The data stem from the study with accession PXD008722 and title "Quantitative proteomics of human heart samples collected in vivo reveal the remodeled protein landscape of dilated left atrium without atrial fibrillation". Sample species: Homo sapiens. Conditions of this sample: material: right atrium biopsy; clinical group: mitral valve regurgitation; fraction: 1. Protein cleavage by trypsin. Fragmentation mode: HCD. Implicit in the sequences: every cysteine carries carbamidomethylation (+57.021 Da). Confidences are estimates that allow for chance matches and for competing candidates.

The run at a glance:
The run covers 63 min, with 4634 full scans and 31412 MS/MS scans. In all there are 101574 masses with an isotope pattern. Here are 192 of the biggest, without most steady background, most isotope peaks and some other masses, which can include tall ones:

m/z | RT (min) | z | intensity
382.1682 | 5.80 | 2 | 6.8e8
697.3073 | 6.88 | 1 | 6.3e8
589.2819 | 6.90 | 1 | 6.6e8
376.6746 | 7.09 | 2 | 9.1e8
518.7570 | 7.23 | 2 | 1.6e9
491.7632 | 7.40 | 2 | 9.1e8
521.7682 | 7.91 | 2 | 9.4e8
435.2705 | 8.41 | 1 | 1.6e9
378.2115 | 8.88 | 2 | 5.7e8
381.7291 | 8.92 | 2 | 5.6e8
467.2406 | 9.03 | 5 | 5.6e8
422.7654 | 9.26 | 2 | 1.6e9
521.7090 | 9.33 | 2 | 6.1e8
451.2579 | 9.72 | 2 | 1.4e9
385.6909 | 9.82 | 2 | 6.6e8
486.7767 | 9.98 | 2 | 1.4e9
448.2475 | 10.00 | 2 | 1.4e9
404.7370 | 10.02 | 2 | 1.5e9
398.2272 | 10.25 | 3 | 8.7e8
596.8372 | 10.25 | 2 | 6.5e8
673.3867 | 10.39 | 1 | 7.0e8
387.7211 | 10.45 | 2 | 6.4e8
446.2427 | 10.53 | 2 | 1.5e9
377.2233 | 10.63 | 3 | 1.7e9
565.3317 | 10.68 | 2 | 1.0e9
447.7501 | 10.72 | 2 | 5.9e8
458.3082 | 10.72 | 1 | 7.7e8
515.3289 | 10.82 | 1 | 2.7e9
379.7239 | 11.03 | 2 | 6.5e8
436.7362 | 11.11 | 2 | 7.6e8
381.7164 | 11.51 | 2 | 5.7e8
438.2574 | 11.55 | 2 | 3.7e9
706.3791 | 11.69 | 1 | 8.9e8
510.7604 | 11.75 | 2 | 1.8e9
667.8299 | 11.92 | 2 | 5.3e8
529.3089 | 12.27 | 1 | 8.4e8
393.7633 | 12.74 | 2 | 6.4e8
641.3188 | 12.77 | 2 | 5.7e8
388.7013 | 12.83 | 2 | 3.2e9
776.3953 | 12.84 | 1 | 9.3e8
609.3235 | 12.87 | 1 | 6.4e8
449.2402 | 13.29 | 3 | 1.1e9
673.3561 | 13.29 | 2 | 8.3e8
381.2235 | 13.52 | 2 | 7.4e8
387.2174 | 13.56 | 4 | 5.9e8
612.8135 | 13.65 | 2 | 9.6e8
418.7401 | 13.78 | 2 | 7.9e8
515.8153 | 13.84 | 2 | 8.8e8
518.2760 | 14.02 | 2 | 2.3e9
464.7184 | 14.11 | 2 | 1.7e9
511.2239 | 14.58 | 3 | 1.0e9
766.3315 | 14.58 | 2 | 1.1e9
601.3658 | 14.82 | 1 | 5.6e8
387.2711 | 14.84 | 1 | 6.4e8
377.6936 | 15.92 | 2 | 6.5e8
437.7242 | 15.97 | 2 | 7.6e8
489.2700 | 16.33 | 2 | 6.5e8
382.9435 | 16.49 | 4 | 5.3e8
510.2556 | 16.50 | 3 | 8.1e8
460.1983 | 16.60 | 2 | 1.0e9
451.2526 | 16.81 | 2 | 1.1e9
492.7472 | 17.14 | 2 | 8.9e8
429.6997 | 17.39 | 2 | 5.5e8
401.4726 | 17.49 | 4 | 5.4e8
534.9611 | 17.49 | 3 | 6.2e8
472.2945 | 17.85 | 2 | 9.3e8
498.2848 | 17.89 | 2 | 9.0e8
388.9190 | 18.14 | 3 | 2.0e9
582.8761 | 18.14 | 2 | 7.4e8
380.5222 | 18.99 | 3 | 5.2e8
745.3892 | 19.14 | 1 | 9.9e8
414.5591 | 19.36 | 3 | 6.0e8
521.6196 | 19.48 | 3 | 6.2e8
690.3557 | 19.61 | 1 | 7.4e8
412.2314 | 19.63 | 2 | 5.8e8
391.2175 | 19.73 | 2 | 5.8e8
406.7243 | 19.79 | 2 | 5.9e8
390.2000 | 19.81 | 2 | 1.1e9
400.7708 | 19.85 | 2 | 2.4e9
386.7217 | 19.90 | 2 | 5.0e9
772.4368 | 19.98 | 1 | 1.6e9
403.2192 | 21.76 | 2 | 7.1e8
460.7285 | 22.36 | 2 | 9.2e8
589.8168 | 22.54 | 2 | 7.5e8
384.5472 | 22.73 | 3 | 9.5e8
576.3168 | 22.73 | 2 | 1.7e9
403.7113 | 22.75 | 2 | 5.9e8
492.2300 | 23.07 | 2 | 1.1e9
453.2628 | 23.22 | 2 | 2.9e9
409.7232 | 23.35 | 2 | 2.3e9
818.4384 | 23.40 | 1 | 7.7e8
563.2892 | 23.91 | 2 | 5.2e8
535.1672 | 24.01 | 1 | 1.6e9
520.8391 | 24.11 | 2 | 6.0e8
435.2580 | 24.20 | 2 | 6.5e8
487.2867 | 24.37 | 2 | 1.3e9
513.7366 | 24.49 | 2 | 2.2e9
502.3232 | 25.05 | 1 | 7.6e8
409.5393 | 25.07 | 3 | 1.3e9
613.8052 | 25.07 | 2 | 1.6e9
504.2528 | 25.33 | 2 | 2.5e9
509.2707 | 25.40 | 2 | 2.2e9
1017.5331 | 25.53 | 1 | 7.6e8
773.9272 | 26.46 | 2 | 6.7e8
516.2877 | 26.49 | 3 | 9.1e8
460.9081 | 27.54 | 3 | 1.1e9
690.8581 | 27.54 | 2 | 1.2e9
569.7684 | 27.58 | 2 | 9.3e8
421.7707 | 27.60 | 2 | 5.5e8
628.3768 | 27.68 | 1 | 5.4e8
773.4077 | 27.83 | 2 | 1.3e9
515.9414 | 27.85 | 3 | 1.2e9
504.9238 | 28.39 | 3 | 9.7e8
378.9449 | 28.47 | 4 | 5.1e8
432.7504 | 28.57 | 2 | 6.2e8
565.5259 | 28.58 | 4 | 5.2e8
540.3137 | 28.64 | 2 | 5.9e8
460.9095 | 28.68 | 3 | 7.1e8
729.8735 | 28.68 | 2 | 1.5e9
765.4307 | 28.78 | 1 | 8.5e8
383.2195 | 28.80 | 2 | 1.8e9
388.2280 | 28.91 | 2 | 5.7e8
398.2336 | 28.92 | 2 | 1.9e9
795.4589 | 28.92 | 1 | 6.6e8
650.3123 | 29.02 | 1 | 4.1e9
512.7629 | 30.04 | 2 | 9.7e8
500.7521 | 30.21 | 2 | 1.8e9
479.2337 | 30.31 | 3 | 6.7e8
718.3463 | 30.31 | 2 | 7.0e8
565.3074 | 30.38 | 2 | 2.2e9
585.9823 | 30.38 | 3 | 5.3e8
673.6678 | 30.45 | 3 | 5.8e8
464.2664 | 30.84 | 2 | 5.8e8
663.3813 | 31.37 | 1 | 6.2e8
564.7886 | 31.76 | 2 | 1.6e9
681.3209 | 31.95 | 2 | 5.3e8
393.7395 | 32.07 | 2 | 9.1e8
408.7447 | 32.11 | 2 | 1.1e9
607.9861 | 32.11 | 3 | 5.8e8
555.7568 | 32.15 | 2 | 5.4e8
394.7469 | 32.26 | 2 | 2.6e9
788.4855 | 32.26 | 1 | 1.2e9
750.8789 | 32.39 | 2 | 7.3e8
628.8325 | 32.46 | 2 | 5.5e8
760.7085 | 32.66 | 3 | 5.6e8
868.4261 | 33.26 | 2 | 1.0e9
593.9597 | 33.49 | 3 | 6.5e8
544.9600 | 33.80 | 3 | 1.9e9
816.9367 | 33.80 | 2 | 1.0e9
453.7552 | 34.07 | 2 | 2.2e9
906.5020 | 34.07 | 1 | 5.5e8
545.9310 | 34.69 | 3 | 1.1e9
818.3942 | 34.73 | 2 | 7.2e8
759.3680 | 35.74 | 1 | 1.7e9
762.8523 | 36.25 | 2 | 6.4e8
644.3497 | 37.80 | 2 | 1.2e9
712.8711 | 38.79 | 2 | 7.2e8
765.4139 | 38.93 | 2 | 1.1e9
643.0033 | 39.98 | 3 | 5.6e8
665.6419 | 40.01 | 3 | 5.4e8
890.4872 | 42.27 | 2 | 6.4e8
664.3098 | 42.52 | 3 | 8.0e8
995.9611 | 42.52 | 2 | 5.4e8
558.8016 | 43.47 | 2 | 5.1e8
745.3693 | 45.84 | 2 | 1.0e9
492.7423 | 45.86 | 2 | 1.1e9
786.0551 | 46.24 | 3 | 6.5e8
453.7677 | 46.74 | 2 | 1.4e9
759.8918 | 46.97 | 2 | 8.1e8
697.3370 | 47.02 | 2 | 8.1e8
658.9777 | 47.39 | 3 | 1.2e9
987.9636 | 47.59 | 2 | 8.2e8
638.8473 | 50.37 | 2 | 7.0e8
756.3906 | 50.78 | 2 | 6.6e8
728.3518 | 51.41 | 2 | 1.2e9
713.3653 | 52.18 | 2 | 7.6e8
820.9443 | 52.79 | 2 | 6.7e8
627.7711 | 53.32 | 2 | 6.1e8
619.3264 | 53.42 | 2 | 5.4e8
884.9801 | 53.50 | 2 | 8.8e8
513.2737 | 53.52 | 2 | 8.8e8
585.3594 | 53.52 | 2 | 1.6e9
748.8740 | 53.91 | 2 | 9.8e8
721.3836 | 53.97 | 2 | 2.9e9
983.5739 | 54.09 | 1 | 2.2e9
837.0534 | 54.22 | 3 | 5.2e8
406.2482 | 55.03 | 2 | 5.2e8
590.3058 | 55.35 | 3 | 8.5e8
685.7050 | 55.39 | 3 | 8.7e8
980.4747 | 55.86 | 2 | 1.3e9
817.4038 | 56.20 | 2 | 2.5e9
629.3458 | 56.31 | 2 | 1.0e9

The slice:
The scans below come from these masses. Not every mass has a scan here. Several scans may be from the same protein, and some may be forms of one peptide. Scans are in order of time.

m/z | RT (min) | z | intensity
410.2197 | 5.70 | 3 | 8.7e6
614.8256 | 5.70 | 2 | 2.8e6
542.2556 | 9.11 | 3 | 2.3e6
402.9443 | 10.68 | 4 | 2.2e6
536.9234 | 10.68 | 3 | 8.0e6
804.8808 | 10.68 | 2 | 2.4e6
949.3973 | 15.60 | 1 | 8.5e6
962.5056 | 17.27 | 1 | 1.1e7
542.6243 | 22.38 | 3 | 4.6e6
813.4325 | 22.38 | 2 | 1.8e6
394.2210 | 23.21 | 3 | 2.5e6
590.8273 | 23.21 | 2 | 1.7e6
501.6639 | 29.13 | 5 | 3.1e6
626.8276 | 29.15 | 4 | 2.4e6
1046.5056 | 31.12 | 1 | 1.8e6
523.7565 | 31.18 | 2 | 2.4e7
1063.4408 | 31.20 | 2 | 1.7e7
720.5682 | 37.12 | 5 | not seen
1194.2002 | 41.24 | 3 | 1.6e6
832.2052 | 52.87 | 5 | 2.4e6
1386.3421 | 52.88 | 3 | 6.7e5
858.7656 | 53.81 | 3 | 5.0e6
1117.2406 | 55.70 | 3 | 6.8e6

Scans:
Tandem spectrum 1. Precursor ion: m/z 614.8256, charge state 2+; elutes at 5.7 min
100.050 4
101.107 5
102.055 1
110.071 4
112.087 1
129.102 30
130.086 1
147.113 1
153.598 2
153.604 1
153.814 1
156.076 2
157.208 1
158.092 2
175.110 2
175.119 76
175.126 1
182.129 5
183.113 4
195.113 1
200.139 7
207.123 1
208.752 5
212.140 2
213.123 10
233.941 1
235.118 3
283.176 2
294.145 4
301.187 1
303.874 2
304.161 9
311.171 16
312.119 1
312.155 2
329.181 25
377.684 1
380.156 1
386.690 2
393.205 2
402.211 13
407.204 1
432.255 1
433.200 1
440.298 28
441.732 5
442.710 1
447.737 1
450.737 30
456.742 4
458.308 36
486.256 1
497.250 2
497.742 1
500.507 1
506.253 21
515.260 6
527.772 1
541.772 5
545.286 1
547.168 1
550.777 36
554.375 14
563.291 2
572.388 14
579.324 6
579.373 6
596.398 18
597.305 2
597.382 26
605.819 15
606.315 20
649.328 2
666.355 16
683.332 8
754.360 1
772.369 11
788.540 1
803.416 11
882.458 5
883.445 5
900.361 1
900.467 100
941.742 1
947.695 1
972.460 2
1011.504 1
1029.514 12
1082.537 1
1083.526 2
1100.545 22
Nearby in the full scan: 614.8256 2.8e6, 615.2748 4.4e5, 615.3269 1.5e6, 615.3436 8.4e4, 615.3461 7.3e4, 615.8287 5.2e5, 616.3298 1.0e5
Proposed peptide: KAEPHSFREK, probability 99%
Protein: Tensin-2 (TNS2, Q63HR2)
Peak labels: 101.11 (a1), 102.06 (Imm-E), 110.07 (Imm-H), 112.09 (Imm-R-NH3), 129.10 (y1-H2O), 130.09 (y1-NH3), 147.11 (y1), 182.13 (b2-H2O), 183.11 (b2-NH3), 200.14 (b2), 207.12 (int PH-CO), 235.12 (int PH), 301.19 (a3), 311.17 (b3-H2O), 312.16 (b3-NH3), 329.18 (b3), 393.21 (y6-H2O²⁺), 402.21 (y6²⁺), 432.26 (y3), 441.73 (y7-H2O²⁺), 450.74 (y7²⁺), 506.25 (y8-H2O²⁺), 515.26 (y8²⁺), 541.77 (b9²⁺), 545.29 (b5-H2O), 550.78 (y9²⁺), 563.29 (b5), 579.32 (y4), 605.82 (precursor-H2O²⁺), 606.32 (precursor-NH3²⁺), 649.33 (y5-NH3), 666.36 (y5), 754.36 (int PHSFRE), 803.42 (y6), 882.46 (y7-H2O), 883.45 (y7-NH3), 900.47 (y7), 1011.50 (y8-H2O), 1029.51 (y8), 1082.54 (b9), 1083.53 (y9-NH3), 1100.55 (y9)

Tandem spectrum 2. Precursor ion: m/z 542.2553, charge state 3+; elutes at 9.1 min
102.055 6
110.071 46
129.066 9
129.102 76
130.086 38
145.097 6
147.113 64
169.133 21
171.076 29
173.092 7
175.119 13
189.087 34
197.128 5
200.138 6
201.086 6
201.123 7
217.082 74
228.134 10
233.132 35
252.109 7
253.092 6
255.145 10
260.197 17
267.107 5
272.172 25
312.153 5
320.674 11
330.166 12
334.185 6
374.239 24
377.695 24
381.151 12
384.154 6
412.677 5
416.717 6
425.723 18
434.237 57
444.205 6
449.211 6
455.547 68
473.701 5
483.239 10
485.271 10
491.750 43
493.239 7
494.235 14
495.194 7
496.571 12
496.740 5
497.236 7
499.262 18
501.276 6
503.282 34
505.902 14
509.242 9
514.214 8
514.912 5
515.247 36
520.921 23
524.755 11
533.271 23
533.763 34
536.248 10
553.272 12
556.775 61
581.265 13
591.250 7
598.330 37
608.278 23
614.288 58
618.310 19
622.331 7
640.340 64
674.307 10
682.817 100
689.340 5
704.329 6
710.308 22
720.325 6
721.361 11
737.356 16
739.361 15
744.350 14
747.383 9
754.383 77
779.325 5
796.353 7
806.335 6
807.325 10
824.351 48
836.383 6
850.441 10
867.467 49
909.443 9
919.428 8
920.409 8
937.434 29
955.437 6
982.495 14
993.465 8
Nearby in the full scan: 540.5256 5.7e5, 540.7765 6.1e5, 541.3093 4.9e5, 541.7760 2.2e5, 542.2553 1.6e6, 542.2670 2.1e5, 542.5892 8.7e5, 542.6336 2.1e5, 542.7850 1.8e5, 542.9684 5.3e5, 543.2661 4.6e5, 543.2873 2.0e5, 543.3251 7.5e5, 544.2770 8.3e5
Proposed peptide: M[+15.9949]LHDN[+0.9840]RNEPTQPR, probability 95%
Protein: PDZ and LIM domain protein 3 (PDLIM3, Q53GG5)
Peak labels: 102.06 (Imm-E), 110.07 (Imm-H), 175.12 (y1), 197.13 (b2-CH4SO), 233.13 (a2), 255.15 (y2-NH3), 272.17 (y2), 334.19 (b3-CH4SO), 449.21 (b4-CH4SO), 455.55 (y11³⁺), 493.24 (y12³⁺), 499.26 (y8²⁺), 501.28 (y4), 514.21 (b8²⁺), 520.92 (precursor-CH4SO³⁺), 536.25 (precursor-H2O³⁺), 556.78 (y9²⁺), 598.33 (y5), 614.29 (y10²⁺), 674.31 (y11-NH3²⁺), 682.82 (y11²⁺), 739.36 (y12²⁺)

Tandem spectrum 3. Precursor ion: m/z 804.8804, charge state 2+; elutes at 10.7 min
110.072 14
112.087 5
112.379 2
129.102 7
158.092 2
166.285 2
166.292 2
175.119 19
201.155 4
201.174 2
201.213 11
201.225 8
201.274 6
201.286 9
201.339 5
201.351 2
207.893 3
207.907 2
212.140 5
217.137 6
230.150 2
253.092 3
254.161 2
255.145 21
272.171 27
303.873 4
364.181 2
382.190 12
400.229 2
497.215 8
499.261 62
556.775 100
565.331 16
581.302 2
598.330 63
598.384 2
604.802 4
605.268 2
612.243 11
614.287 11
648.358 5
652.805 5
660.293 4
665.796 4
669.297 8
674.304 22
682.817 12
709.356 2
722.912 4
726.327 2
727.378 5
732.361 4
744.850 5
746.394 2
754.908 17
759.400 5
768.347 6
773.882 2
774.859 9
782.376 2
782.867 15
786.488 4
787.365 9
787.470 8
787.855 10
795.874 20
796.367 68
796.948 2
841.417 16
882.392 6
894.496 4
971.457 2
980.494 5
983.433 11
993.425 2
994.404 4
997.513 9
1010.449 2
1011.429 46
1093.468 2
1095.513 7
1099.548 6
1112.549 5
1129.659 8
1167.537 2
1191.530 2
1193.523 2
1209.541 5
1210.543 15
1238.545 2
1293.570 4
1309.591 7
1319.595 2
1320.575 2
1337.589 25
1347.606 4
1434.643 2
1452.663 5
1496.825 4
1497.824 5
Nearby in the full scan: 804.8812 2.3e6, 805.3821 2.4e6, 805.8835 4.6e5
Relative to scan 2, this peptide measures about 16.00 Da lighter. Recurring here: scan 2's y1, y2, y5, y8²⁺, y9²⁺, y10²⁺ and y11²⁺.
Proposed peptide: MLHDN[+0.9840]RNEPTQPR, probability 99%
Protein: PDZ and LIM domain protein 3 (PDLIM3, Q53GG5)
Peak labels: 110.07 (Imm-H), 112.09 (Imm-R-NH3), 158.09 (y1-NH3), 175.12 (y1), 217.14 (a2), 253.09 (int HD), 254.16 (y2-H2O), 255.15 (y2-NH3), 272.17 (y2), 364.18 (b3-H2O), 382.19 (b3), 400.23 (y3), 497.22 (b4), 499.26 (y8²⁺), 556.78 (y9²⁺), 581.30 (y5-NH3), 598.33 (y5), 605.27 (b10²⁺), 612.24 (b5), 614.29 (y10²⁺), 660.29 (b11-H2O²⁺), 669.30 (b11²⁺), 674.30 (y11-NH3²⁺), 682.82 (y11²⁺), 709.36 (y6-H2O), 727.38 (y6), 768.35 (b6), 795.87 (precursor-H2O²⁺), 796.37 (precursor-NH3²⁺), 841.42 (y7), 882.39 (b7), 980.49 (y8-NH3), 983.43 (a8), 993.43 (b8-H2O), 994.40 (b8-NH3), 997.51 (y8), 1011.43 (b8), 1095.51 (y9-NH3), 1112.55 (y9), 1209.54 (b10), 1210.54 (y10-NH3), 1309.59 (a11), 1337.59 (b11), 1347.61 (y11-NH3), 1434.64 (b12)

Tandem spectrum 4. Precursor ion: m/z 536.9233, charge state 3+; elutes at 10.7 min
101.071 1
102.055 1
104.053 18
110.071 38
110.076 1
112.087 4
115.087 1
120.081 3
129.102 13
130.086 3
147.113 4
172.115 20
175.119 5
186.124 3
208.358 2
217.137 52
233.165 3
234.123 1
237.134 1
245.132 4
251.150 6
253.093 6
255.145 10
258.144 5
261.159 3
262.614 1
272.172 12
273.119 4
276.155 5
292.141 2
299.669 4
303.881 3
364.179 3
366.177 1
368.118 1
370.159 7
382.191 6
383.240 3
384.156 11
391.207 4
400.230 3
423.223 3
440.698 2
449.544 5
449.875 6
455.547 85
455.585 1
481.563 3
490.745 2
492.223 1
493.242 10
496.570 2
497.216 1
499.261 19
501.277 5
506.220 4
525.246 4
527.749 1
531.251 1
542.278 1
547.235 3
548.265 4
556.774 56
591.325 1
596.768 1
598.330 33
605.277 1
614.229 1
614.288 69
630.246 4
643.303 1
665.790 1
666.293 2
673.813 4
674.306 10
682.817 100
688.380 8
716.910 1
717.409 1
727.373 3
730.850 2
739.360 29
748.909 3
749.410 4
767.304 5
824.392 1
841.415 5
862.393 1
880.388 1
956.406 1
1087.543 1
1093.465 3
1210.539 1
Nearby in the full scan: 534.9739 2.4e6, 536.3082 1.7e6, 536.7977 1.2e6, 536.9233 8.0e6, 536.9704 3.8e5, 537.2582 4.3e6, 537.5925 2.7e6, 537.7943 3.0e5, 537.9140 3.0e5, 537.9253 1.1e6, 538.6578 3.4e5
Same neutral mass as scan 3, in a different charge state and at about the same time. The peaks in common include that scan's y3, y5, y6, y7, y8²⁺, y9²⁺, y10²⁺ and y11²⁺.
Proposed peptide: MLHDN[+0.9840]RNEPTQPR, probability 99%
Protein: PDZ and LIM domain protein 3 (PDLIM3, Q53GG5)
Peak labels: 101.07 (Imm-Q), 102.06 (Imm-E), 104.05 (Imm-M), 110.07 (Imm-H), 112.09 (Imm-R-NH3), 175.12 (y1), 217.14 (a2), 245.13 (b2), 251.15 (int LH), 253.09 (int HD), 255.15 (y2-NH3), 272.17 (y2), 299.67 (y5²⁺), 364.18 (b3-H2O), 366.18 (int LHD), 368.12 (int HDN[+0.9840]), 382.19 (b3), 400.23 (y3), 455.55 (y11³⁺), 490.75 (y8-NH3²⁺), 493.24 (y12³⁺), 497.22 (b4), 499.26 (y8²⁺), 501.28 (y4), 506.22 (b8²⁺), 531.25 (precursor-NH3³⁺), 548.27 (y9-NH3²⁺), 556.77 (y9²⁺), 598.33 (y5), 614.29 (y10²⁺), 673.81 (y11-H2O²⁺), 674.31 (y11-NH3²⁺), 682.82 (y11²⁺), 727.37 (y6), 730.85 (y12-NH3²⁺), 739.36 (y12²⁺), 824.39 (y7-NH3), 841.42 (y7), 1210.54 (y10-NH3)

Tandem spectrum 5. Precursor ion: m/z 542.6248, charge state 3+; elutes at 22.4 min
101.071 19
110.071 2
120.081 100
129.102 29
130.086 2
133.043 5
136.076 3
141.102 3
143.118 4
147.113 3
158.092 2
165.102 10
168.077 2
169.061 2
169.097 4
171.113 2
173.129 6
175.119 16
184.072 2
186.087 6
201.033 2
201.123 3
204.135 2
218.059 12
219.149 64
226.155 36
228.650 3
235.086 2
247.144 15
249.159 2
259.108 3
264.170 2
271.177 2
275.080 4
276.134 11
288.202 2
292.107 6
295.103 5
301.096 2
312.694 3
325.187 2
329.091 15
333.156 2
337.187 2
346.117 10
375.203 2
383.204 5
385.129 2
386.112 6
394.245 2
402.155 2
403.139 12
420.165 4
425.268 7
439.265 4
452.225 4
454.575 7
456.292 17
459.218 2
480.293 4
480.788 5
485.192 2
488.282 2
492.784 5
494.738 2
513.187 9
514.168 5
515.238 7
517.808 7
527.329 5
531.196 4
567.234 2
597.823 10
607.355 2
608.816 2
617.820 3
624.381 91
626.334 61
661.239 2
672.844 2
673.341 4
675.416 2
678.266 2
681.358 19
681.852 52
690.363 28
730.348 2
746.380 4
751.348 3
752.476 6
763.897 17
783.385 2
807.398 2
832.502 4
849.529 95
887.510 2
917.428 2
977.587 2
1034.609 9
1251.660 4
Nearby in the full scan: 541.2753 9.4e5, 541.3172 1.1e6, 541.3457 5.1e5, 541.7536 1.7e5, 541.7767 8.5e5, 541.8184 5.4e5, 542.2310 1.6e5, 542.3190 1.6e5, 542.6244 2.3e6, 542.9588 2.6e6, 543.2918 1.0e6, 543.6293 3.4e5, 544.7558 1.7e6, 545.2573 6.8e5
Proposed peptide: VFQGCGQPKPAPALR, probability 99%
Protein: Glypican-6 (GPC6, Q9Y625)
Peak labels: 101.07 (Imm-Q), 120.08 (Imm-F), 133.04 (Imm-C(cam)), 141.10 (int PA-CO), 158.09 (y1-NH3), 169.10 (int PA), 175.12 (y1), 186.09 (int QG), 218.06 (int GC), 219.15 (a2), 226.16 (int PK), 228.65 (y4²⁺), 247.14 (b2), 264.17 (y5²⁺), 271.18 (y2-NH3), 275.08 (int GCG), 276.13 (int FQ), 288.20 (y2), 312.69 (y6²⁺), 333.16 (int FQG), 337.19 (int PAPA), 346.12 (int QGC), 375.20 (b3), 394.25 (int PKPA), 403.14 (int QGCG), 425.27 (y8²⁺), 439.27 (y4-NH3), 456.29 (y4), 480.79 (y9-NH3²⁺), 517.81 (y10²⁺), 527.33 (y5), 597.82 (y11²⁺), 607.36 (y6-NH3), 617.82 (y12-NH3²⁺), 624.38 (y6), 626.33 (y12²⁺), 681.85 (y13-NH3²⁺), 690.36 (y13²⁺), 752.48 (y7), 763.90 (y14²⁺), 832.50 (y8-NH3), 849.53 (y8), 977.59 (y9), 1034.61 (y10), 1251.66 (y12)

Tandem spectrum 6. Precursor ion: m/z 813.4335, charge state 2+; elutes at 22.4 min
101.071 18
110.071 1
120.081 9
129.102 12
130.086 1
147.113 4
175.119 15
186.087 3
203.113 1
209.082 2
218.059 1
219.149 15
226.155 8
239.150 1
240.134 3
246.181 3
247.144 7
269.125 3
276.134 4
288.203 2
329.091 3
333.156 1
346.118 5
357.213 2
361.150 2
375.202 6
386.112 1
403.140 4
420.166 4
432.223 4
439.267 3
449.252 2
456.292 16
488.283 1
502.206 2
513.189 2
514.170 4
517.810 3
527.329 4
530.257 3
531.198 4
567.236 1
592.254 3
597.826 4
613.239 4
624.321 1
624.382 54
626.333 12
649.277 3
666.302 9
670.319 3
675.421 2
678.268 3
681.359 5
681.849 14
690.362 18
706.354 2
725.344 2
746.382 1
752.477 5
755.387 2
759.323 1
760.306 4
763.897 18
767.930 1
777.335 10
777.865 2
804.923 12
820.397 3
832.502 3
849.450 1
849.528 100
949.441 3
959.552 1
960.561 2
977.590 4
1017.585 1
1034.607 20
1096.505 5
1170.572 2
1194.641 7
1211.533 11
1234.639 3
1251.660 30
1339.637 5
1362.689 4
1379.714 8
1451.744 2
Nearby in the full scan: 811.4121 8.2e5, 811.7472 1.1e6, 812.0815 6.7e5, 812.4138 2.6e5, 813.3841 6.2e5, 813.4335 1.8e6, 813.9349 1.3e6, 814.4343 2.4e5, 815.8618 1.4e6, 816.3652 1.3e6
Same neutral mass as scan 5, at another charge and at about the same time. Shared peaks include scan 5's y9, y10, y10²⁺, y11²⁺, y12, y12²⁺, y13²⁺ and y14²⁺.
Proposed peptide: VFQGCGQPKPAPALR, probability 99%
Protein: Glypican-6 (GPC6, Q9Y625)
Peak labels: 101.07 (Imm-Q), 120.08 (Imm-F), 175.12 (y1), 186.09 (int QG), 218.06 (int GC), 219.15 (a2), 226.16 (int PK), 240.13 (int APA), 247.14 (b2), 276.13 (int FQ), 288.20 (y2), 333.16 (int FQG), 346.12 (int QGC), 375.20 (b3), 403.14 (int QGCG), 432.22 (b4), 439.27 (y4-NH3), 456.29 (y4), 517.81 (y10²⁺), 527.33 (y5), 592.25 (b5), 597.83 (y11²⁺), 624.38 (y6), 626.33 (y12²⁺), 649.28 (b6), 681.85 (y13-NH3²⁺), 690.36 (y13²⁺), 752.48 (y7), 755.39 (y14-NH3²⁺), 759.32 (b7-H2O), 760.31 (b7-NH3), 763.90 (y14²⁺), 777.34 (b7), 804.92 (precursor-NH3²⁺), 832.50 (y8-NH3), 849.53 (y8), 960.56 (y9-NH3), 977.59 (y9), 1017.59 (y10-NH3), 1034.61 (y10), 1170.57 (b11), 1194.64 (y11), 1234.64 (y12-NH3), 1251.66 (y12), 1362.69 (y13-NH3), 1379.71 (y13), 1451.74 (b14)

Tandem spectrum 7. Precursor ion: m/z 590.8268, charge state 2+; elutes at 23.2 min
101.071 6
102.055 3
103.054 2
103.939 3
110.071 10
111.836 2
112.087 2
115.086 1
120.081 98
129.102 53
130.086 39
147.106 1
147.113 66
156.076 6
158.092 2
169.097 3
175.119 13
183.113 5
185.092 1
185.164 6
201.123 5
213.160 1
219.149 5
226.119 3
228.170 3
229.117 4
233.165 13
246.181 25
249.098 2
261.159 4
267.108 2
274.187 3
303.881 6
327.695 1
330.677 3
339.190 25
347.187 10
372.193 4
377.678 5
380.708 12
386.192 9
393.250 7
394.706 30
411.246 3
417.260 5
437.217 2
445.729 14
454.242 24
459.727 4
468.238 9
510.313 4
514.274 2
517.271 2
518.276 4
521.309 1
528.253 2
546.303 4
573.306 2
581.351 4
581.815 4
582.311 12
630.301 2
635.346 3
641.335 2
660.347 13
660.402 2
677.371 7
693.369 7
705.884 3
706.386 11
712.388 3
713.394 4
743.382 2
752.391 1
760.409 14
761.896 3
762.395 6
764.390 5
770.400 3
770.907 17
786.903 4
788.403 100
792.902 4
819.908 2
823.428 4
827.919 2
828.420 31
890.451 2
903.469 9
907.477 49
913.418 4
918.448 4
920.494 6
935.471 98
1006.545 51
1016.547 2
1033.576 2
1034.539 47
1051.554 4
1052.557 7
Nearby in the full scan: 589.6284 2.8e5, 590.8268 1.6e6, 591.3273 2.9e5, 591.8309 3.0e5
Proposed peptide: FIRENQFVK, probability 99%
Protein: Ephrin type-A receptor 4 (EPHA4, P54764)
Peak labels: 101.07 (Imm-Q), 102.06 (Imm-E), 112.09 (Imm-R-NH3), 120.08 (Imm-F), 129.10 (y1-H2O), 130.09 (y1-NH3), 147.11 (y1), 228.17 (y2-H2O), 233.17 (a2), 246.18 (y2), 261.16 (b2), 330.68 (b5²⁺), 386.19 (b6-NH3²⁺), 393.25 (y3), 394.71 (b6²⁺), 417.26 (b3), 459.73 (b7-NH3²⁺), 468.24 (b7²⁺), 521.31 (y4), 528.25 (int RENQ), 546.30 (b4), 581.82 (precursor-H2O²⁺), 582.31 (precursor-NH3²⁺), 635.35 (y5), 660.35 (b5), 760.41 (a6), 764.39 (y6), 770.40 (b6-H2O), 788.40 (b6), 903.47 (y7-NH3), 907.48 (a7), 918.45 (b7-NH3), 920.49 (y7), 935.47 (b7), 1006.55 (a8), 1033.58 (y8), 1034.54 (b8)

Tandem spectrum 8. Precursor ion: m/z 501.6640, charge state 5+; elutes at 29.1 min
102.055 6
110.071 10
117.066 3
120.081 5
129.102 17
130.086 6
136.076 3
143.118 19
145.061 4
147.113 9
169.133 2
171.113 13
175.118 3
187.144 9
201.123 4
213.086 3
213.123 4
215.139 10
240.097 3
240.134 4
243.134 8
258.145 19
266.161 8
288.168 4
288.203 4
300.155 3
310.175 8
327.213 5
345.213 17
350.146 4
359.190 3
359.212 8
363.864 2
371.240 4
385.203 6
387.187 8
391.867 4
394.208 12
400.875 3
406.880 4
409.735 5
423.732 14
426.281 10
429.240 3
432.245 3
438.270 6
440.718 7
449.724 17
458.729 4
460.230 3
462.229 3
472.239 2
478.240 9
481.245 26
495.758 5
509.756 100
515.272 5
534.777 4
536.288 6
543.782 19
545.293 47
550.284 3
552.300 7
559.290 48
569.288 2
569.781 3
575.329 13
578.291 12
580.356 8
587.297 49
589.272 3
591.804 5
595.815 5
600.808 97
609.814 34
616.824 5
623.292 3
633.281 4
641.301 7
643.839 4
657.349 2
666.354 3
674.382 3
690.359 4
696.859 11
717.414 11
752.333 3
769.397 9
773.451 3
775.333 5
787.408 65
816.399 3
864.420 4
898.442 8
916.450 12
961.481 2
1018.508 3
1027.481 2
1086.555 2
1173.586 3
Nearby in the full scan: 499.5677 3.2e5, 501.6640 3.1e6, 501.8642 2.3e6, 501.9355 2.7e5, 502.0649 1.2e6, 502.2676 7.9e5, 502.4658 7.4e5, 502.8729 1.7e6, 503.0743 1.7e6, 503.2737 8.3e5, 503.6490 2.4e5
Proposed peptide: AVRVPGHEDGVTISGLEPDHKYK, probability 99%
Protein: Tenascin-X (TNXB, P22105)
Peak labels: 102.06 (Imm-E), 110.07 (Imm-H), 117.07 (int SG-CO), 129.10 (y1-H2O), 130.09 (y1-NH3), 136.08 (Imm-Y), 143.12 (a2), 145.06 (int SG), 147.11 (y1), 171.11 (b2), 187.14 (int TI-CO), 201.12 (int VT), 213.09 (int PD), 215.14 (int TI), 240.13 (int GVT-H2O), 243.13 (int LE), 258.15 (int GVT), 266.16 (int HK), 288.17 (y4²⁺), 300.16 (int GLE), 310.18 (y2), 327.21 (b3), 350.15 (int PDH), 359.19 (int TISG), 359.21 (b7²⁺), 385.20 (y6-H2O²⁺), 387.19 (int SGLE), 391.87 (y10³⁺), 394.21 (y6²⁺), 406.88 (b12³⁺), 423.73 (b8²⁺), 426.28 (b4), 438.27 (y3), 449.72 (y7-H2O²⁺), 458.73 (y7²⁺), 472.24 (b9-H2O²⁺), 478.24 (int PDHK), 481.25 (b9²⁺), 509.76 (b10²⁺), 515.27 (y8²⁺), 534.78 (y9-H2O²⁺), 543.78 (y9²⁺), 550.28 (b11-H2O²⁺), 559.29 (b11²⁺), 575.33 (y4), 578.29 (y10-H2O²⁺), 580.36 (b6), 587.30 (y10²⁺), 600.81 (b12-H2O²⁺), 609.81 (b12²⁺), 641.30 (int PDHKY), 643.84 (y11²⁺), 657.35 (b13-H2O²⁺), 666.35 (b13²⁺), 690.36 (y5), 717.41 (b7), 769.40 (y6-H2O), 787.41 (y6), 898.44 (y7-H2O), 916.45 (y7), 961.48 (b9), 1018.51 (b10), 1086.56 (y9), 1173.59 (y10)

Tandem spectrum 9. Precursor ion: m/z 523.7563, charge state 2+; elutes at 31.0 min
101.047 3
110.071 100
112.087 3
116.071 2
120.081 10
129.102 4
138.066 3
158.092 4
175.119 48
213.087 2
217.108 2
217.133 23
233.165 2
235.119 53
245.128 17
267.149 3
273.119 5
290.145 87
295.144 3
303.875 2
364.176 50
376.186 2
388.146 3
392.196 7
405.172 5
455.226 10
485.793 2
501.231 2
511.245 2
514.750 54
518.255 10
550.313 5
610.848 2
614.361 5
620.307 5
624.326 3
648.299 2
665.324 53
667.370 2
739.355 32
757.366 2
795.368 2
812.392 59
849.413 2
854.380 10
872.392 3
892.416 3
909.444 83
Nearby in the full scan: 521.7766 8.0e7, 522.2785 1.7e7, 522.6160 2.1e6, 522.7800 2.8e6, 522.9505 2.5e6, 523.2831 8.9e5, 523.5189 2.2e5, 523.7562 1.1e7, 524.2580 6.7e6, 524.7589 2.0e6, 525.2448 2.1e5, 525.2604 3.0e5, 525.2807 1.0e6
Proposed peptide: HPFFLDDR, probability 99%
Protein: Acid ceramidase (ASAH1, Q13510)
Peak labels: 110.07 (Imm-H), 112.09 (Imm-R-NH3), 120.08 (Imm-F), 158.09 (y1-NH3), 175.12 (y1), 217.11 (b2-H2O), 217.13 (int PF-CO), 235.12 (b2), 245.13 (int PF), 267.15 (int FF-CO), 273.12 (y2-NH3), 290.15 (y2), 295.14 (int FF), 364.18 (b3-H2O), 376.19 (int FLD), 388.15 (y3-NH3), 392.20 (int PFF), 405.17 (y3), 455.23 (y7²⁺), 501.23 (y4-NH3), 511.25 (b4-H2O), 514.75 (precursor-H2O²⁺), 518.26 (y4), 620.31 (int PFFLD), 624.33 (b5-H2O), 648.30 (y5-NH3), 665.32 (y5), 739.36 (b6-H2O), 757.37 (b6), 795.37 (y6-NH3), 812.39 (y6), 854.38 (b7-H2O), 872.39 (b7), 892.42 (y7-NH3), 909.44 (y7)

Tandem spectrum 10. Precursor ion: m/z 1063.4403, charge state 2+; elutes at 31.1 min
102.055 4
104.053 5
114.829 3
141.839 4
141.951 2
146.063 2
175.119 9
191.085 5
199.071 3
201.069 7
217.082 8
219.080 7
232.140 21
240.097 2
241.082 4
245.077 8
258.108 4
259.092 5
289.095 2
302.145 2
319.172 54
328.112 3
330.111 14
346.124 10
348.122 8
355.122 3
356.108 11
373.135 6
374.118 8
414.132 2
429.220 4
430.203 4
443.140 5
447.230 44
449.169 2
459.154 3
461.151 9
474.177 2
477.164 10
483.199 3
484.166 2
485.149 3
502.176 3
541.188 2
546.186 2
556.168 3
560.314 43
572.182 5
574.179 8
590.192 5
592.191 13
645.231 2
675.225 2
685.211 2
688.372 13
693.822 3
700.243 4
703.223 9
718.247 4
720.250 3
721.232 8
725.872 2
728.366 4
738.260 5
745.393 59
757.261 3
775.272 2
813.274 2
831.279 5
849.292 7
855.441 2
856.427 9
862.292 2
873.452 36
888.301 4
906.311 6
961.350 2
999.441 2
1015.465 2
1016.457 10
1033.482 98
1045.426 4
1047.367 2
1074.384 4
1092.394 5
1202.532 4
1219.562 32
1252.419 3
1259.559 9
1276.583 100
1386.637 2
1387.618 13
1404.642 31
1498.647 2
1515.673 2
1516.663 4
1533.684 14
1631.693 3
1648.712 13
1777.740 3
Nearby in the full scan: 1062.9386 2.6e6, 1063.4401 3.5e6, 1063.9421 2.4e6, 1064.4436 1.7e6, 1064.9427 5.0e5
Proposed peptide: not identified

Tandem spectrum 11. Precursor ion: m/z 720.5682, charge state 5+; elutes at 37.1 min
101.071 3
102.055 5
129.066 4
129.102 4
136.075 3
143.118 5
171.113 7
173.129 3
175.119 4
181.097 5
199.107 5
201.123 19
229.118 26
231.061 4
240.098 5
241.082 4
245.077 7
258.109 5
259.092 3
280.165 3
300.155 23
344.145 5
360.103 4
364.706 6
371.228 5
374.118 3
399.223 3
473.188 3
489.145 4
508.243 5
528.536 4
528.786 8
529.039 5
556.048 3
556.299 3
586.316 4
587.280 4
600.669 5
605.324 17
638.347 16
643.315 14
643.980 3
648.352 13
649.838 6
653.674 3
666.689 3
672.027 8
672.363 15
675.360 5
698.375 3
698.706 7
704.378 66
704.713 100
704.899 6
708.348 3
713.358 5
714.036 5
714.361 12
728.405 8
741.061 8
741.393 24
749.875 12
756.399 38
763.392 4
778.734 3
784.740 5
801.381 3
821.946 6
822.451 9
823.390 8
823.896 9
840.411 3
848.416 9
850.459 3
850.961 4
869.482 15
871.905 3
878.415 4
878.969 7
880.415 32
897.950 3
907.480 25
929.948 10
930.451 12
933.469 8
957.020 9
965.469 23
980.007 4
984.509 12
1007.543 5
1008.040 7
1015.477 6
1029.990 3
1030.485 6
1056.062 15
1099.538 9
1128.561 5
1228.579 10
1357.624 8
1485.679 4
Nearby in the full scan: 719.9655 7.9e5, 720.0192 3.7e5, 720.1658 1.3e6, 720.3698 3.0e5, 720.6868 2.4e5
Proposed peptide: GAGRETAILDDEEQPTVGGGPHLGVYPGHRPGLSR picked at isotope +3, probability 99%
Protein: Tensin-2 (TNS2, Q63HR2)
Peak labels: 101.07 (a2), 102.06 (Imm-E), 129.07 (b2), 136.08 (Imm-Y), 175.12 (y1), 344.15 (int LDD), 360.10 (int DDE), 374.12 (int DEE), 473.19 (int LDDE), 489.15 (int DDEE), 586.32 (y17³⁺), 605.32 (y18³⁺), 638.35 (y19³⁺), 643.32 (b7), 648.35 (y12²⁺), 672.03 (y20³⁺), 672.36 (y20³⁺ 13C), 704.38 (y21³⁺), 704.71 (y21³⁺ 13C), 704.90 (y13²⁺), 728.41 (a8), 756.40 (b8), 821.95 (y15²⁺), 822.45 (y15²⁺ 13C), 850.46 (y16²⁺), 850.96 (y16²⁺ 13C), 869.48 (b9), 878.97 (y17²⁺), 907.48 (y18²⁺), 957.02 (y19²⁺), 984.51 (b10), 1007.54 (y20²⁺), 1008.04 (y20²⁺ 13C), 1056.06 (y21²⁺), 1099.54 (b11), 1228.58 (b12), 1357.62 (b13), 1485.68 (b14)

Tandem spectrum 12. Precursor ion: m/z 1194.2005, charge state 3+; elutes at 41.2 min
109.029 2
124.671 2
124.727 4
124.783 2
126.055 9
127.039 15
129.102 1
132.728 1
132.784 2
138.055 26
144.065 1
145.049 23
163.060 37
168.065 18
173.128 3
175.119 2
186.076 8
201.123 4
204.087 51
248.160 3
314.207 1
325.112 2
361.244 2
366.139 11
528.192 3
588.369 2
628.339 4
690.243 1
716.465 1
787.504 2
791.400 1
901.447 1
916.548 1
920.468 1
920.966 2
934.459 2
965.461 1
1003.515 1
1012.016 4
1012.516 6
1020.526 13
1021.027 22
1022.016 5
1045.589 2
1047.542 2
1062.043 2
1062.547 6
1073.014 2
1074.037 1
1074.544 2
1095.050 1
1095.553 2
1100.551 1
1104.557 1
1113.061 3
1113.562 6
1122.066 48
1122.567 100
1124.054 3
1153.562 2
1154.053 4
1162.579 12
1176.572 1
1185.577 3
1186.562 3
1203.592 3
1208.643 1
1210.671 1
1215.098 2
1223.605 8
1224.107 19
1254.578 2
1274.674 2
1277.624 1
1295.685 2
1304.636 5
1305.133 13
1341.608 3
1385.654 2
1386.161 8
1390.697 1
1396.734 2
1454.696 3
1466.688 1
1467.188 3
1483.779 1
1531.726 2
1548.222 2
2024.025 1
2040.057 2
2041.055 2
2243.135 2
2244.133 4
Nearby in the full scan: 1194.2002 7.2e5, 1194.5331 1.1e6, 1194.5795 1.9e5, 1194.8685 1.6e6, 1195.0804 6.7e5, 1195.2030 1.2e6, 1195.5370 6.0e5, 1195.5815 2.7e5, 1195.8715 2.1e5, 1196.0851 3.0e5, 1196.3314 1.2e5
Proposed peptide: TVLEN[+1540.5285]STSYEEAKNLLTK, probability 90%
Protein: Acid ceramidase (ASAH1, Q13510)
Peak labels: 129.10 (y1-H2O), 138.06 (HexNAc fragment), 144.07 (HexNAc fragment), 168.07 (HexNAc-2H2O), 173.13 (a2), 186.08 (HexNAc-H2O), 201.12 (b2), 204.09 (HexNAc), 248.16 (y2), 314.21 (b3), 361.24 (y3), 366.14 (HexHexNAc), 528.19 (Hex2HexNAc), 588.37 (y5), 716.47 (y6), 787.50 (y7), 916.55 (y8), 920.47 (y16²⁺), 920.97 (y16²⁺ 13C), 1020.53 (Y0²⁺), 1021.03 (Y0²⁺ 13C), 1045.59 (y9), 1122.07 (Y1²⁺), 1122.57 (Y1²⁺ 13C), 1208.64 (y10), 1223.61 (Y2²⁺), 1224.11 (Y2²⁺ 13C), 1295.69 (y11), 1304.64 (Y3²⁺), 1305.13 (Y3²⁺ 13C), 1385.65 (Y4²⁺), 1396.73 (y12), 1466.69 (Y5²⁺), 1467.19 (Y5²⁺ 13C), 1483.78 (y13), 2040.06 (Y0), 2041.06 (Y0 13C), 2243.14 (Y1), 2244.13 (Y1 13C)

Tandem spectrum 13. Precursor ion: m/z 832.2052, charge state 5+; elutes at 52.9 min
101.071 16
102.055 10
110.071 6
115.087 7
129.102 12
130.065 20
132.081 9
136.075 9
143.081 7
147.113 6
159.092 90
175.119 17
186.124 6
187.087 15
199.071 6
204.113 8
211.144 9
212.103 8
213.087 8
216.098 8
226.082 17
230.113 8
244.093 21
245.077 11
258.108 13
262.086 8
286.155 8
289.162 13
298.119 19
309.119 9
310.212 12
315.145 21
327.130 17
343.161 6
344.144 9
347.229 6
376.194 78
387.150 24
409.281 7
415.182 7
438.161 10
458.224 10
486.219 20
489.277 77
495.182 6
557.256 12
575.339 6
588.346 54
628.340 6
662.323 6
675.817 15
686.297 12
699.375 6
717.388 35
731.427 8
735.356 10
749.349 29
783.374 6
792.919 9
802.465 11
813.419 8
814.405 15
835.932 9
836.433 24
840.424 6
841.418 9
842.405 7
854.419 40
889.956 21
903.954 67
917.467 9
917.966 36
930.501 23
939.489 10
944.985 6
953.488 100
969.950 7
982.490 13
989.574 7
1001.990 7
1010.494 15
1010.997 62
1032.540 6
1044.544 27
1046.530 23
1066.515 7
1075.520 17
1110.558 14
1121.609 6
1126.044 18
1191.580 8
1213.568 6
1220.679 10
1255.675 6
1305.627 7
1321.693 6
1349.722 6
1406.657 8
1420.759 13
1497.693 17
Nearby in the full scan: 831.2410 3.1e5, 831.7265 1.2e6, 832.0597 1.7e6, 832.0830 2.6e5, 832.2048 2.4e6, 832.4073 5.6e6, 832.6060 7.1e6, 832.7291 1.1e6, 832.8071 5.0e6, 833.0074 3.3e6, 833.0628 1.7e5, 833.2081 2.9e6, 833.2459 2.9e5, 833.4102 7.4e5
Proposed peptide: AADEVAEGKLNDHFPLVVWQTGSGTQTNM[+15.9949]NVNEVISNR, probability 99%
Protein: Fumarate hydratase, mitochondrial (FH, P07954)
Peak labels: 101.07 (Imm-Q), 102.06 (Imm-E), 110.07 (Imm-H), 115.09 (a2), 143.08 (b2), 159.09 (Imm-W), 175.12 (y1), 186.12 (int GK), 211.14 (int PL), 216.10 (int TN), 226.08 (int NE-H2O), 230.11 (a3), 244.09 (int NE), 245.08 (int DE), 258.11 (b3), 262.09 (int NM[+15.9949]), 286.16 (int VW), 289.16 (y2), 310.21 (int PLV), 315.15 (int WQ), 343.16 (int LND), 344.14 (int DEV), 376.19 (y3), 387.15 (b4), 409.28 (int PLVV), 415.18 (int ADEV), 458.22 (a5), 486.22 (b5), 489.28 (y4), 557.26 (b6), 588.35 (y5), 675.82 (b13²⁺), 686.30 (b7), 699.38 (y6-H2O), 717.39 (y6), 749.35 (b14²⁺), 813.42 (y7-H2O), 814.41 (y7-NH3), 841.42 (b24³⁺), 854.42 (b16²⁺), 903.95 (b17²⁺), 930.50 (y8), 953.49 (b18²⁺), 1044.54 (y9), 1046.53 (b19²⁺), 1110.56 (b20²⁺), 1191.58 (y10), 1213.57 (b12), 1305.63 (y11), 1406.66 (y12), 1497.69 (b14)

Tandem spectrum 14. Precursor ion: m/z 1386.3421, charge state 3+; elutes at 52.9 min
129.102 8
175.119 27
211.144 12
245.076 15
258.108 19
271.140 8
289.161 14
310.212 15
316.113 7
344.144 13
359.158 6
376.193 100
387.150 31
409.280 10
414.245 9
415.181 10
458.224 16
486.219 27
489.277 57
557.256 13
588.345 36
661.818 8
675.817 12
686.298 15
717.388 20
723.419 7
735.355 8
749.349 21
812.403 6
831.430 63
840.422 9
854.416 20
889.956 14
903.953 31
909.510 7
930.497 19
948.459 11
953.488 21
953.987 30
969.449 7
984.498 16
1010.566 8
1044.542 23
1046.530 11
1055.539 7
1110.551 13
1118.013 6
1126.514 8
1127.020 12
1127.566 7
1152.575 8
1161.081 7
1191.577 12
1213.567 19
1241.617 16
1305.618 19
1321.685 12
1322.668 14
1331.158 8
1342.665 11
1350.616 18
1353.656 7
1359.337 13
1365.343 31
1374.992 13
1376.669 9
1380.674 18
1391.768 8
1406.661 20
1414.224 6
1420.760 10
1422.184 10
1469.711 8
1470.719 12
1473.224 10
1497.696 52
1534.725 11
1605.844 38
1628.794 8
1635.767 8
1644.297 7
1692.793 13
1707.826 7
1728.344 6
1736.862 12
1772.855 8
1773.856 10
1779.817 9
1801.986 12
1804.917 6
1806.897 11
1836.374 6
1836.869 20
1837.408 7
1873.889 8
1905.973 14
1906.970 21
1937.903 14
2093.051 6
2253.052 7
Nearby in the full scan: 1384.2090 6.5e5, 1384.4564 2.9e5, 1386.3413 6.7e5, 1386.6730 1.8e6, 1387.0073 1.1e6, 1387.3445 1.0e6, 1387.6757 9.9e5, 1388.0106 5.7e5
The same neutral mass as scan 13, at another charge and at about the same time. Shared peaks include that scan's y4, y5, y6, y8, y9, y10, y11 and y12.
Proposed peptide: AADEVAEGKLNDHFPLVVWQTGSGTQTNM[+15.9949]NVNEVISNR, probability 99%
Protein: Fumarate hydratase, mitochondrial (FH, P07954)
Peak labels: 175.12 (y1), 211.14 (int PL), 245.08 (int DE), 258.11 (b3), 289.16 (y2), 310.21 (int PLV), 316.11 (int ADE), 344.14 (int DEV), 359.16 (a4), 376.19 (y3), 387.15 (b4), 409.28 (int PLVV), 415.18 (int ADEV), 458.22 (a5), 486.22 (b5), 489.28 (y4), 557.26 (b6), 588.35 (y5), 675.82 (b13²⁺), 686.30 (b7), 717.39 (y6), 723.42 (int PLVVWQ), 749.35 (b14²⁺), 831.43 (y7), 854.42 (b16²⁺), 903.95 (b17²⁺), 930.50 (y8), 953.49 (b18²⁺), 953.99 (b18²⁺ 13C), 969.45 (y18²⁺), 984.50 (b10), 1044.54 (y9), 1046.53 (b19²⁺), 1110.55 (b20²⁺), 1118.01 (y20-NH3²⁺), 1126.51 (y20²⁺), 1127.02 (y20²⁺ 13C), 1152.58 (b21-NH3²⁺), 1161.08 (b21²⁺), 1191.58 (y10), 1213.57 (b12), 1241.62 (y11-CH4SO), 1305.62 (y11), 1342.67 (y12-CH4SO), 1350.62 (b13), 1406.66 (y12), 1470.72 (y13-CH4SO), 1497.70 (b14), 1534.73 (y13), 1628.79 (y15-CH4SO), 1635.77 (y14), 1692.79 (y15), 1707.83 (b16), 1772.86 (y17-CH4SO), 1773.86 (y17-CH4SO 13C), 1779.82 (y16), 1806.90 (b17), 1873.89 (y18-CH4SO), 1905.97 (b18), 1906.97 (b18 13C), 1937.90 (y18)

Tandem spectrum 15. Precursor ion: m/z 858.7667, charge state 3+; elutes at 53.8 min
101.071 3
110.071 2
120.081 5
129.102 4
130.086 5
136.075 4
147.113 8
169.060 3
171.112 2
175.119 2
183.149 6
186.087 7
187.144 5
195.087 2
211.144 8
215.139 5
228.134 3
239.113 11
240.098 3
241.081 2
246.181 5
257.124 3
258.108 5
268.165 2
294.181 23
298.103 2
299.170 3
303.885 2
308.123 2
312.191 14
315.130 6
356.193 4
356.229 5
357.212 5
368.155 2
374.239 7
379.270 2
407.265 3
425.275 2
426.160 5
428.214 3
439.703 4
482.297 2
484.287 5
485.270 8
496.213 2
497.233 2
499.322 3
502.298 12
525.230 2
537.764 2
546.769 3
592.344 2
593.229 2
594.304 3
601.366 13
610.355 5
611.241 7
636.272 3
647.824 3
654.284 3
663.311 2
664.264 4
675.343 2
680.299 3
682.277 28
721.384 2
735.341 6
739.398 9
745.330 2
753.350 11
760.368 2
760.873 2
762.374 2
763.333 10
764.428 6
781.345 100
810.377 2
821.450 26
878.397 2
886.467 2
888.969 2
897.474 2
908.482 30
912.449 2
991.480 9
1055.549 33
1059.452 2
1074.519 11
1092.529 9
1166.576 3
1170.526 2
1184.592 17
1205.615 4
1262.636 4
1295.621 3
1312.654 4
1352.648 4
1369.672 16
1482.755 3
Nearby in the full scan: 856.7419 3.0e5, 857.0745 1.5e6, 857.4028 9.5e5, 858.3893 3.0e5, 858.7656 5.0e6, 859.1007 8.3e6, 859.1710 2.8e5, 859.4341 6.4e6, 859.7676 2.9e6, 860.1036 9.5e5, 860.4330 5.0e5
Proposed peptide: THT[+27.9949]QDAVPLTLGQEFSGYVQQVK, probability 85% or other, probability 15%
Protein: Fumarate hydratase, mitochondrial (FH, P07954)
Peak labels: 101.07 (Imm-Q), 110.07 (Imm-H), 120.08 (Imm-F), 129.10 (y1-H2O), 130.09 (y1-NH3), 136.08 (Imm-Y), 147.11 (y1), 171.11 (int AV), 183.15 (int PL-CO), 186.09 (int GQ), 187.14 (int LT-CO), 211.14 (int PL), 215.14 (int LT), 228.13 (int VQ), 239.11 (b2), 240.10 (b4-NH3²⁺), 246.18 (y2), 257.12 (int QQ), 258.11 (int T[+27.9949]Q), 268.17 (int AVP), 294.18 (int PLT-H2O), 299.17 (int LGQ), 308.12 (int SGY), 312.19 (int PLT), 315.13 (int QDA), 356.19 (int VQQ), 356.23 (y3-H2O), 357.21 (y3-NH3), 368.16 (b3), 374.24 (y3), 425.28 (int PLTL), 428.21 (int LGQE), 439.70 (b8²⁺), 482.30 (int PLTLG), 484.29 (y4-H2O), 485.27 (y4-NH3), 496.21 (b4), 502.30 (y4), 537.76 (b10-H2O²⁺), 546.77 (b10²⁺), 593.23 (b5-H2O), 594.30 (b11-H2O²⁺), 601.37 (y5), 610.36 (int PLTLGQ), 611.24 (b5), 647.82 (y11-H2O²⁺), 654.28 (a6), 664.26 (b6-H2O), 682.28 (b6), 753.35 (a7), 760.37 (b14²⁺), 760.87 (b14²⁺ 13C), 763.33 (b7-H2O), 764.43 (y6), 781.35 (b7), 821.45 (y7), 878.40 (b8), 897.47 (y16²⁺), 908.48 (y8), 991.48 (b9), 1055.55 (y9), 1074.52 (b10-H2O), 1092.53 (b10), 1166.58 (y10-H2O), 1184.59 (y10), 1205.62 (b11), 1262.64 (b12), 1295.62 (y11-NH3), 1312.65 (y11), 1352.65 (y12-NH3), 1369.67 (y12), 1482.76 (y13)

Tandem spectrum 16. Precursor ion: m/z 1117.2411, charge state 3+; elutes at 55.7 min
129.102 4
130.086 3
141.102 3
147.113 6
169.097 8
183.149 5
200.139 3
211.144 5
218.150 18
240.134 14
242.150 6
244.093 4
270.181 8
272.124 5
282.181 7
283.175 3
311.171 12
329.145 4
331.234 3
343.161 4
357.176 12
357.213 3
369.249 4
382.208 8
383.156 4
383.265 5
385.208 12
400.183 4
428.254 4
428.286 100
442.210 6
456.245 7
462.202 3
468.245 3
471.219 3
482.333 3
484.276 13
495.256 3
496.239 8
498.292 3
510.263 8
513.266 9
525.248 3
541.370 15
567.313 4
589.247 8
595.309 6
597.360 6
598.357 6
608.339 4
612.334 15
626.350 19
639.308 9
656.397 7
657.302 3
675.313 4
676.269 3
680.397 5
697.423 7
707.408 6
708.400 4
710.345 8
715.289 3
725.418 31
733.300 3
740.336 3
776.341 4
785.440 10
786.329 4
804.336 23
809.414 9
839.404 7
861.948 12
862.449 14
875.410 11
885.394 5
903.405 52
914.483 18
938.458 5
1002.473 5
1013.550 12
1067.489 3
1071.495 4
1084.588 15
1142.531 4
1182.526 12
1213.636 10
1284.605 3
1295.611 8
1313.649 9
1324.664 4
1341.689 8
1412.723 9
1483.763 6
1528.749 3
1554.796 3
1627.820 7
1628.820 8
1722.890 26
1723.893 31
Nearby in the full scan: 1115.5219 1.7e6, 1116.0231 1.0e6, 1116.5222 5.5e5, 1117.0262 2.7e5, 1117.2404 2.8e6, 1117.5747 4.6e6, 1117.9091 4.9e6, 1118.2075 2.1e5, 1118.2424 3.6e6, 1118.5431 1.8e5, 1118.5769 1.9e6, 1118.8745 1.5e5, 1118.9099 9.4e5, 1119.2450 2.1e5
Proposed peptide: IQDVGLVPMGGVM[+15.9949]SGAVPAAAAQEAVEEDIPIAK, probability 55% or IQDVGLVPM[+15.9949]GGVMSGAVPAAAAQEAVEEDIPIAK, probability 45%
Too few site-determining ions to place the modification firmly.
Protein: Large ribosomal subunit protein bL12m (MRPL12, P52815)
Peak labels for the leading candidate: 129.10 (y1-H2O), 130.09 (y1-NH3), 141.10 (int PA-CO), 147.11 (y1), 169.10 (int PA), 183.15 (int IP-CO), 200.14 (y2-H2O), 211.14 (int IP), 218.15 (y2), 240.13 (int PAA), 242.15 (b2), 244.09 (int QD), 270.18 (int VGL), 272.12 (int DVG), 282.18 (int PIA), 311.17 (int PAAA), 329.15 (int AQE), 331.23 (y3), 343.16 (int QDV), 357.18 (b3), 369.25 (int VGLV), 382.21 (int PAAAA), 385.21 (int DVGL), 400.18 (int QDVG), 428.29 (y4), 442.21 (int PMGGV), 456.25 (b4), 495.26 (b5-H2O), 496.24 (b5-NH3), 510.26 (int PAAAAQ), 513.27 (b5), 541.37 (y5), 589.25 (int PMGGVM[+15.9949]), 598.36 (a6), 608.34 (b6-H2O), 626.35 (b6), 656.40 (y6), 697.42 (a7), 707.41 (b7-H2O), 725.42 (b7), 785.44 (y7), 861.95 (y17²⁺), 862.45 (y17²⁺ 13C), 914.48 (y8), 1013.55 (y9), 1084.59 (y10), 1213.64 (y11), 1313.65 (b13), 1324.66 (y12-NH3), 1341.69 (y12), 1412.72 (y13), 1483.76 (y14), 1528.75 (b16), 1554.80 (y15), 1627.82 (b17), 1628.82 (b17 13C), 1722.89 (y17), 1723.89 (y17 13C)

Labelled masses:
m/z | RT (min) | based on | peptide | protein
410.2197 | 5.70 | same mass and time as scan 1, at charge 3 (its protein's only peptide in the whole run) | KAEPHSFREK | TNS2 (rests on one peptide)
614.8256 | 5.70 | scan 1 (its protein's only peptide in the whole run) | KAEPHSFREK | TNS2 (rests on one peptide)
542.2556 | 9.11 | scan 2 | M[+15.9949]LHDN[+0.9840]RNEPTQPR | PDLIM3
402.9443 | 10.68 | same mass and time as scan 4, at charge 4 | MLHDN[+0.9840]RNEPTQPR | PDLIM3
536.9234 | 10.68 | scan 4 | MLHDN[+0.9840]RNEPTQPR | PDLIM3
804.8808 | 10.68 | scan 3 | MLHDN[+0.9840]RNEPTQPR | PDLIM3
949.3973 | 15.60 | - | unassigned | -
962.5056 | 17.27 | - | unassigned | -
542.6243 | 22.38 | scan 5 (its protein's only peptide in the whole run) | VFQGCGQPKPAPALR | GPC6 (rests on one peptide)
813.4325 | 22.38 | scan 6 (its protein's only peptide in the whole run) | VFQGCGQPKPAPALR | GPC6 (rests on one peptide)
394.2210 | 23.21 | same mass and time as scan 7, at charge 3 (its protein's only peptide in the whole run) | FIRENQFVK | EPHA4 (rests on one peptide)
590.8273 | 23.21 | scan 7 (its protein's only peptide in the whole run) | FIRENQFVK | EPHA4 (rests on one peptide)
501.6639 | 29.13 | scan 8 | AVRVPGHEDGVTISGLEPDHKYK | TNXB
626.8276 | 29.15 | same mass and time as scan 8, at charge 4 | AVRVPGHEDGVTISGLEPDHKYK | TNXB
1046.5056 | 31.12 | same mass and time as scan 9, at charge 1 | HPFFLDDR | ASAH1
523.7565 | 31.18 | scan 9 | HPFFLDDR | ASAH1
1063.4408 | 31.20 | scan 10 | unassigned | -
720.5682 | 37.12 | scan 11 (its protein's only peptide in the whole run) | GAGRETAILDDEEQPTVGGGPHLGVYPGHRPGLSR picked at isotope +3 | TNS2 (rests on one peptide)
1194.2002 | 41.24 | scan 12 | TVLEN[+1540.5285]STSYEEAKNLLTK | ASAH1
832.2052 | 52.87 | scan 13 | AADEVAEGKLNDHFPLVVWQTGSGTQTNM[+15.9949]NVNEVISNR | FH
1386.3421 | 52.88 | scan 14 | AADEVAEGKLNDHFPLVVWQTGSGTQTNM[+15.9949]NVNEVISNR | FH
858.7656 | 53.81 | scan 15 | THT[+27.9949]QDAVPLTLGQEFSGYVQQVK | FH
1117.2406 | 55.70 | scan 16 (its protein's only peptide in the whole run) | IQDVGLVPMGGVM[+15.9949]SGAVPAAAAQEAVEEDIPIAK (site uncertain) | MRPL12 (rests on one peptide)

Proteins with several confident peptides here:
- Scans 1 and 11: 2 peptides of Tensin-2 (TNS2, Q63HR2). These scans cover residues 28-37 and 556-590 of its 1409 residues.
- Scans 9 and 12: 2 peptides of Acid ceramidase (ASAH1, Q13510). These scans cover residues 255-272 and 326-333 of its 395 residues.
- Scans 13, 14 and 15: 2 peptides of Fumarate hydratase, mitochondrial (FH, P07954). These scans cover residues 123-160 and 234-256 of its 510 residues.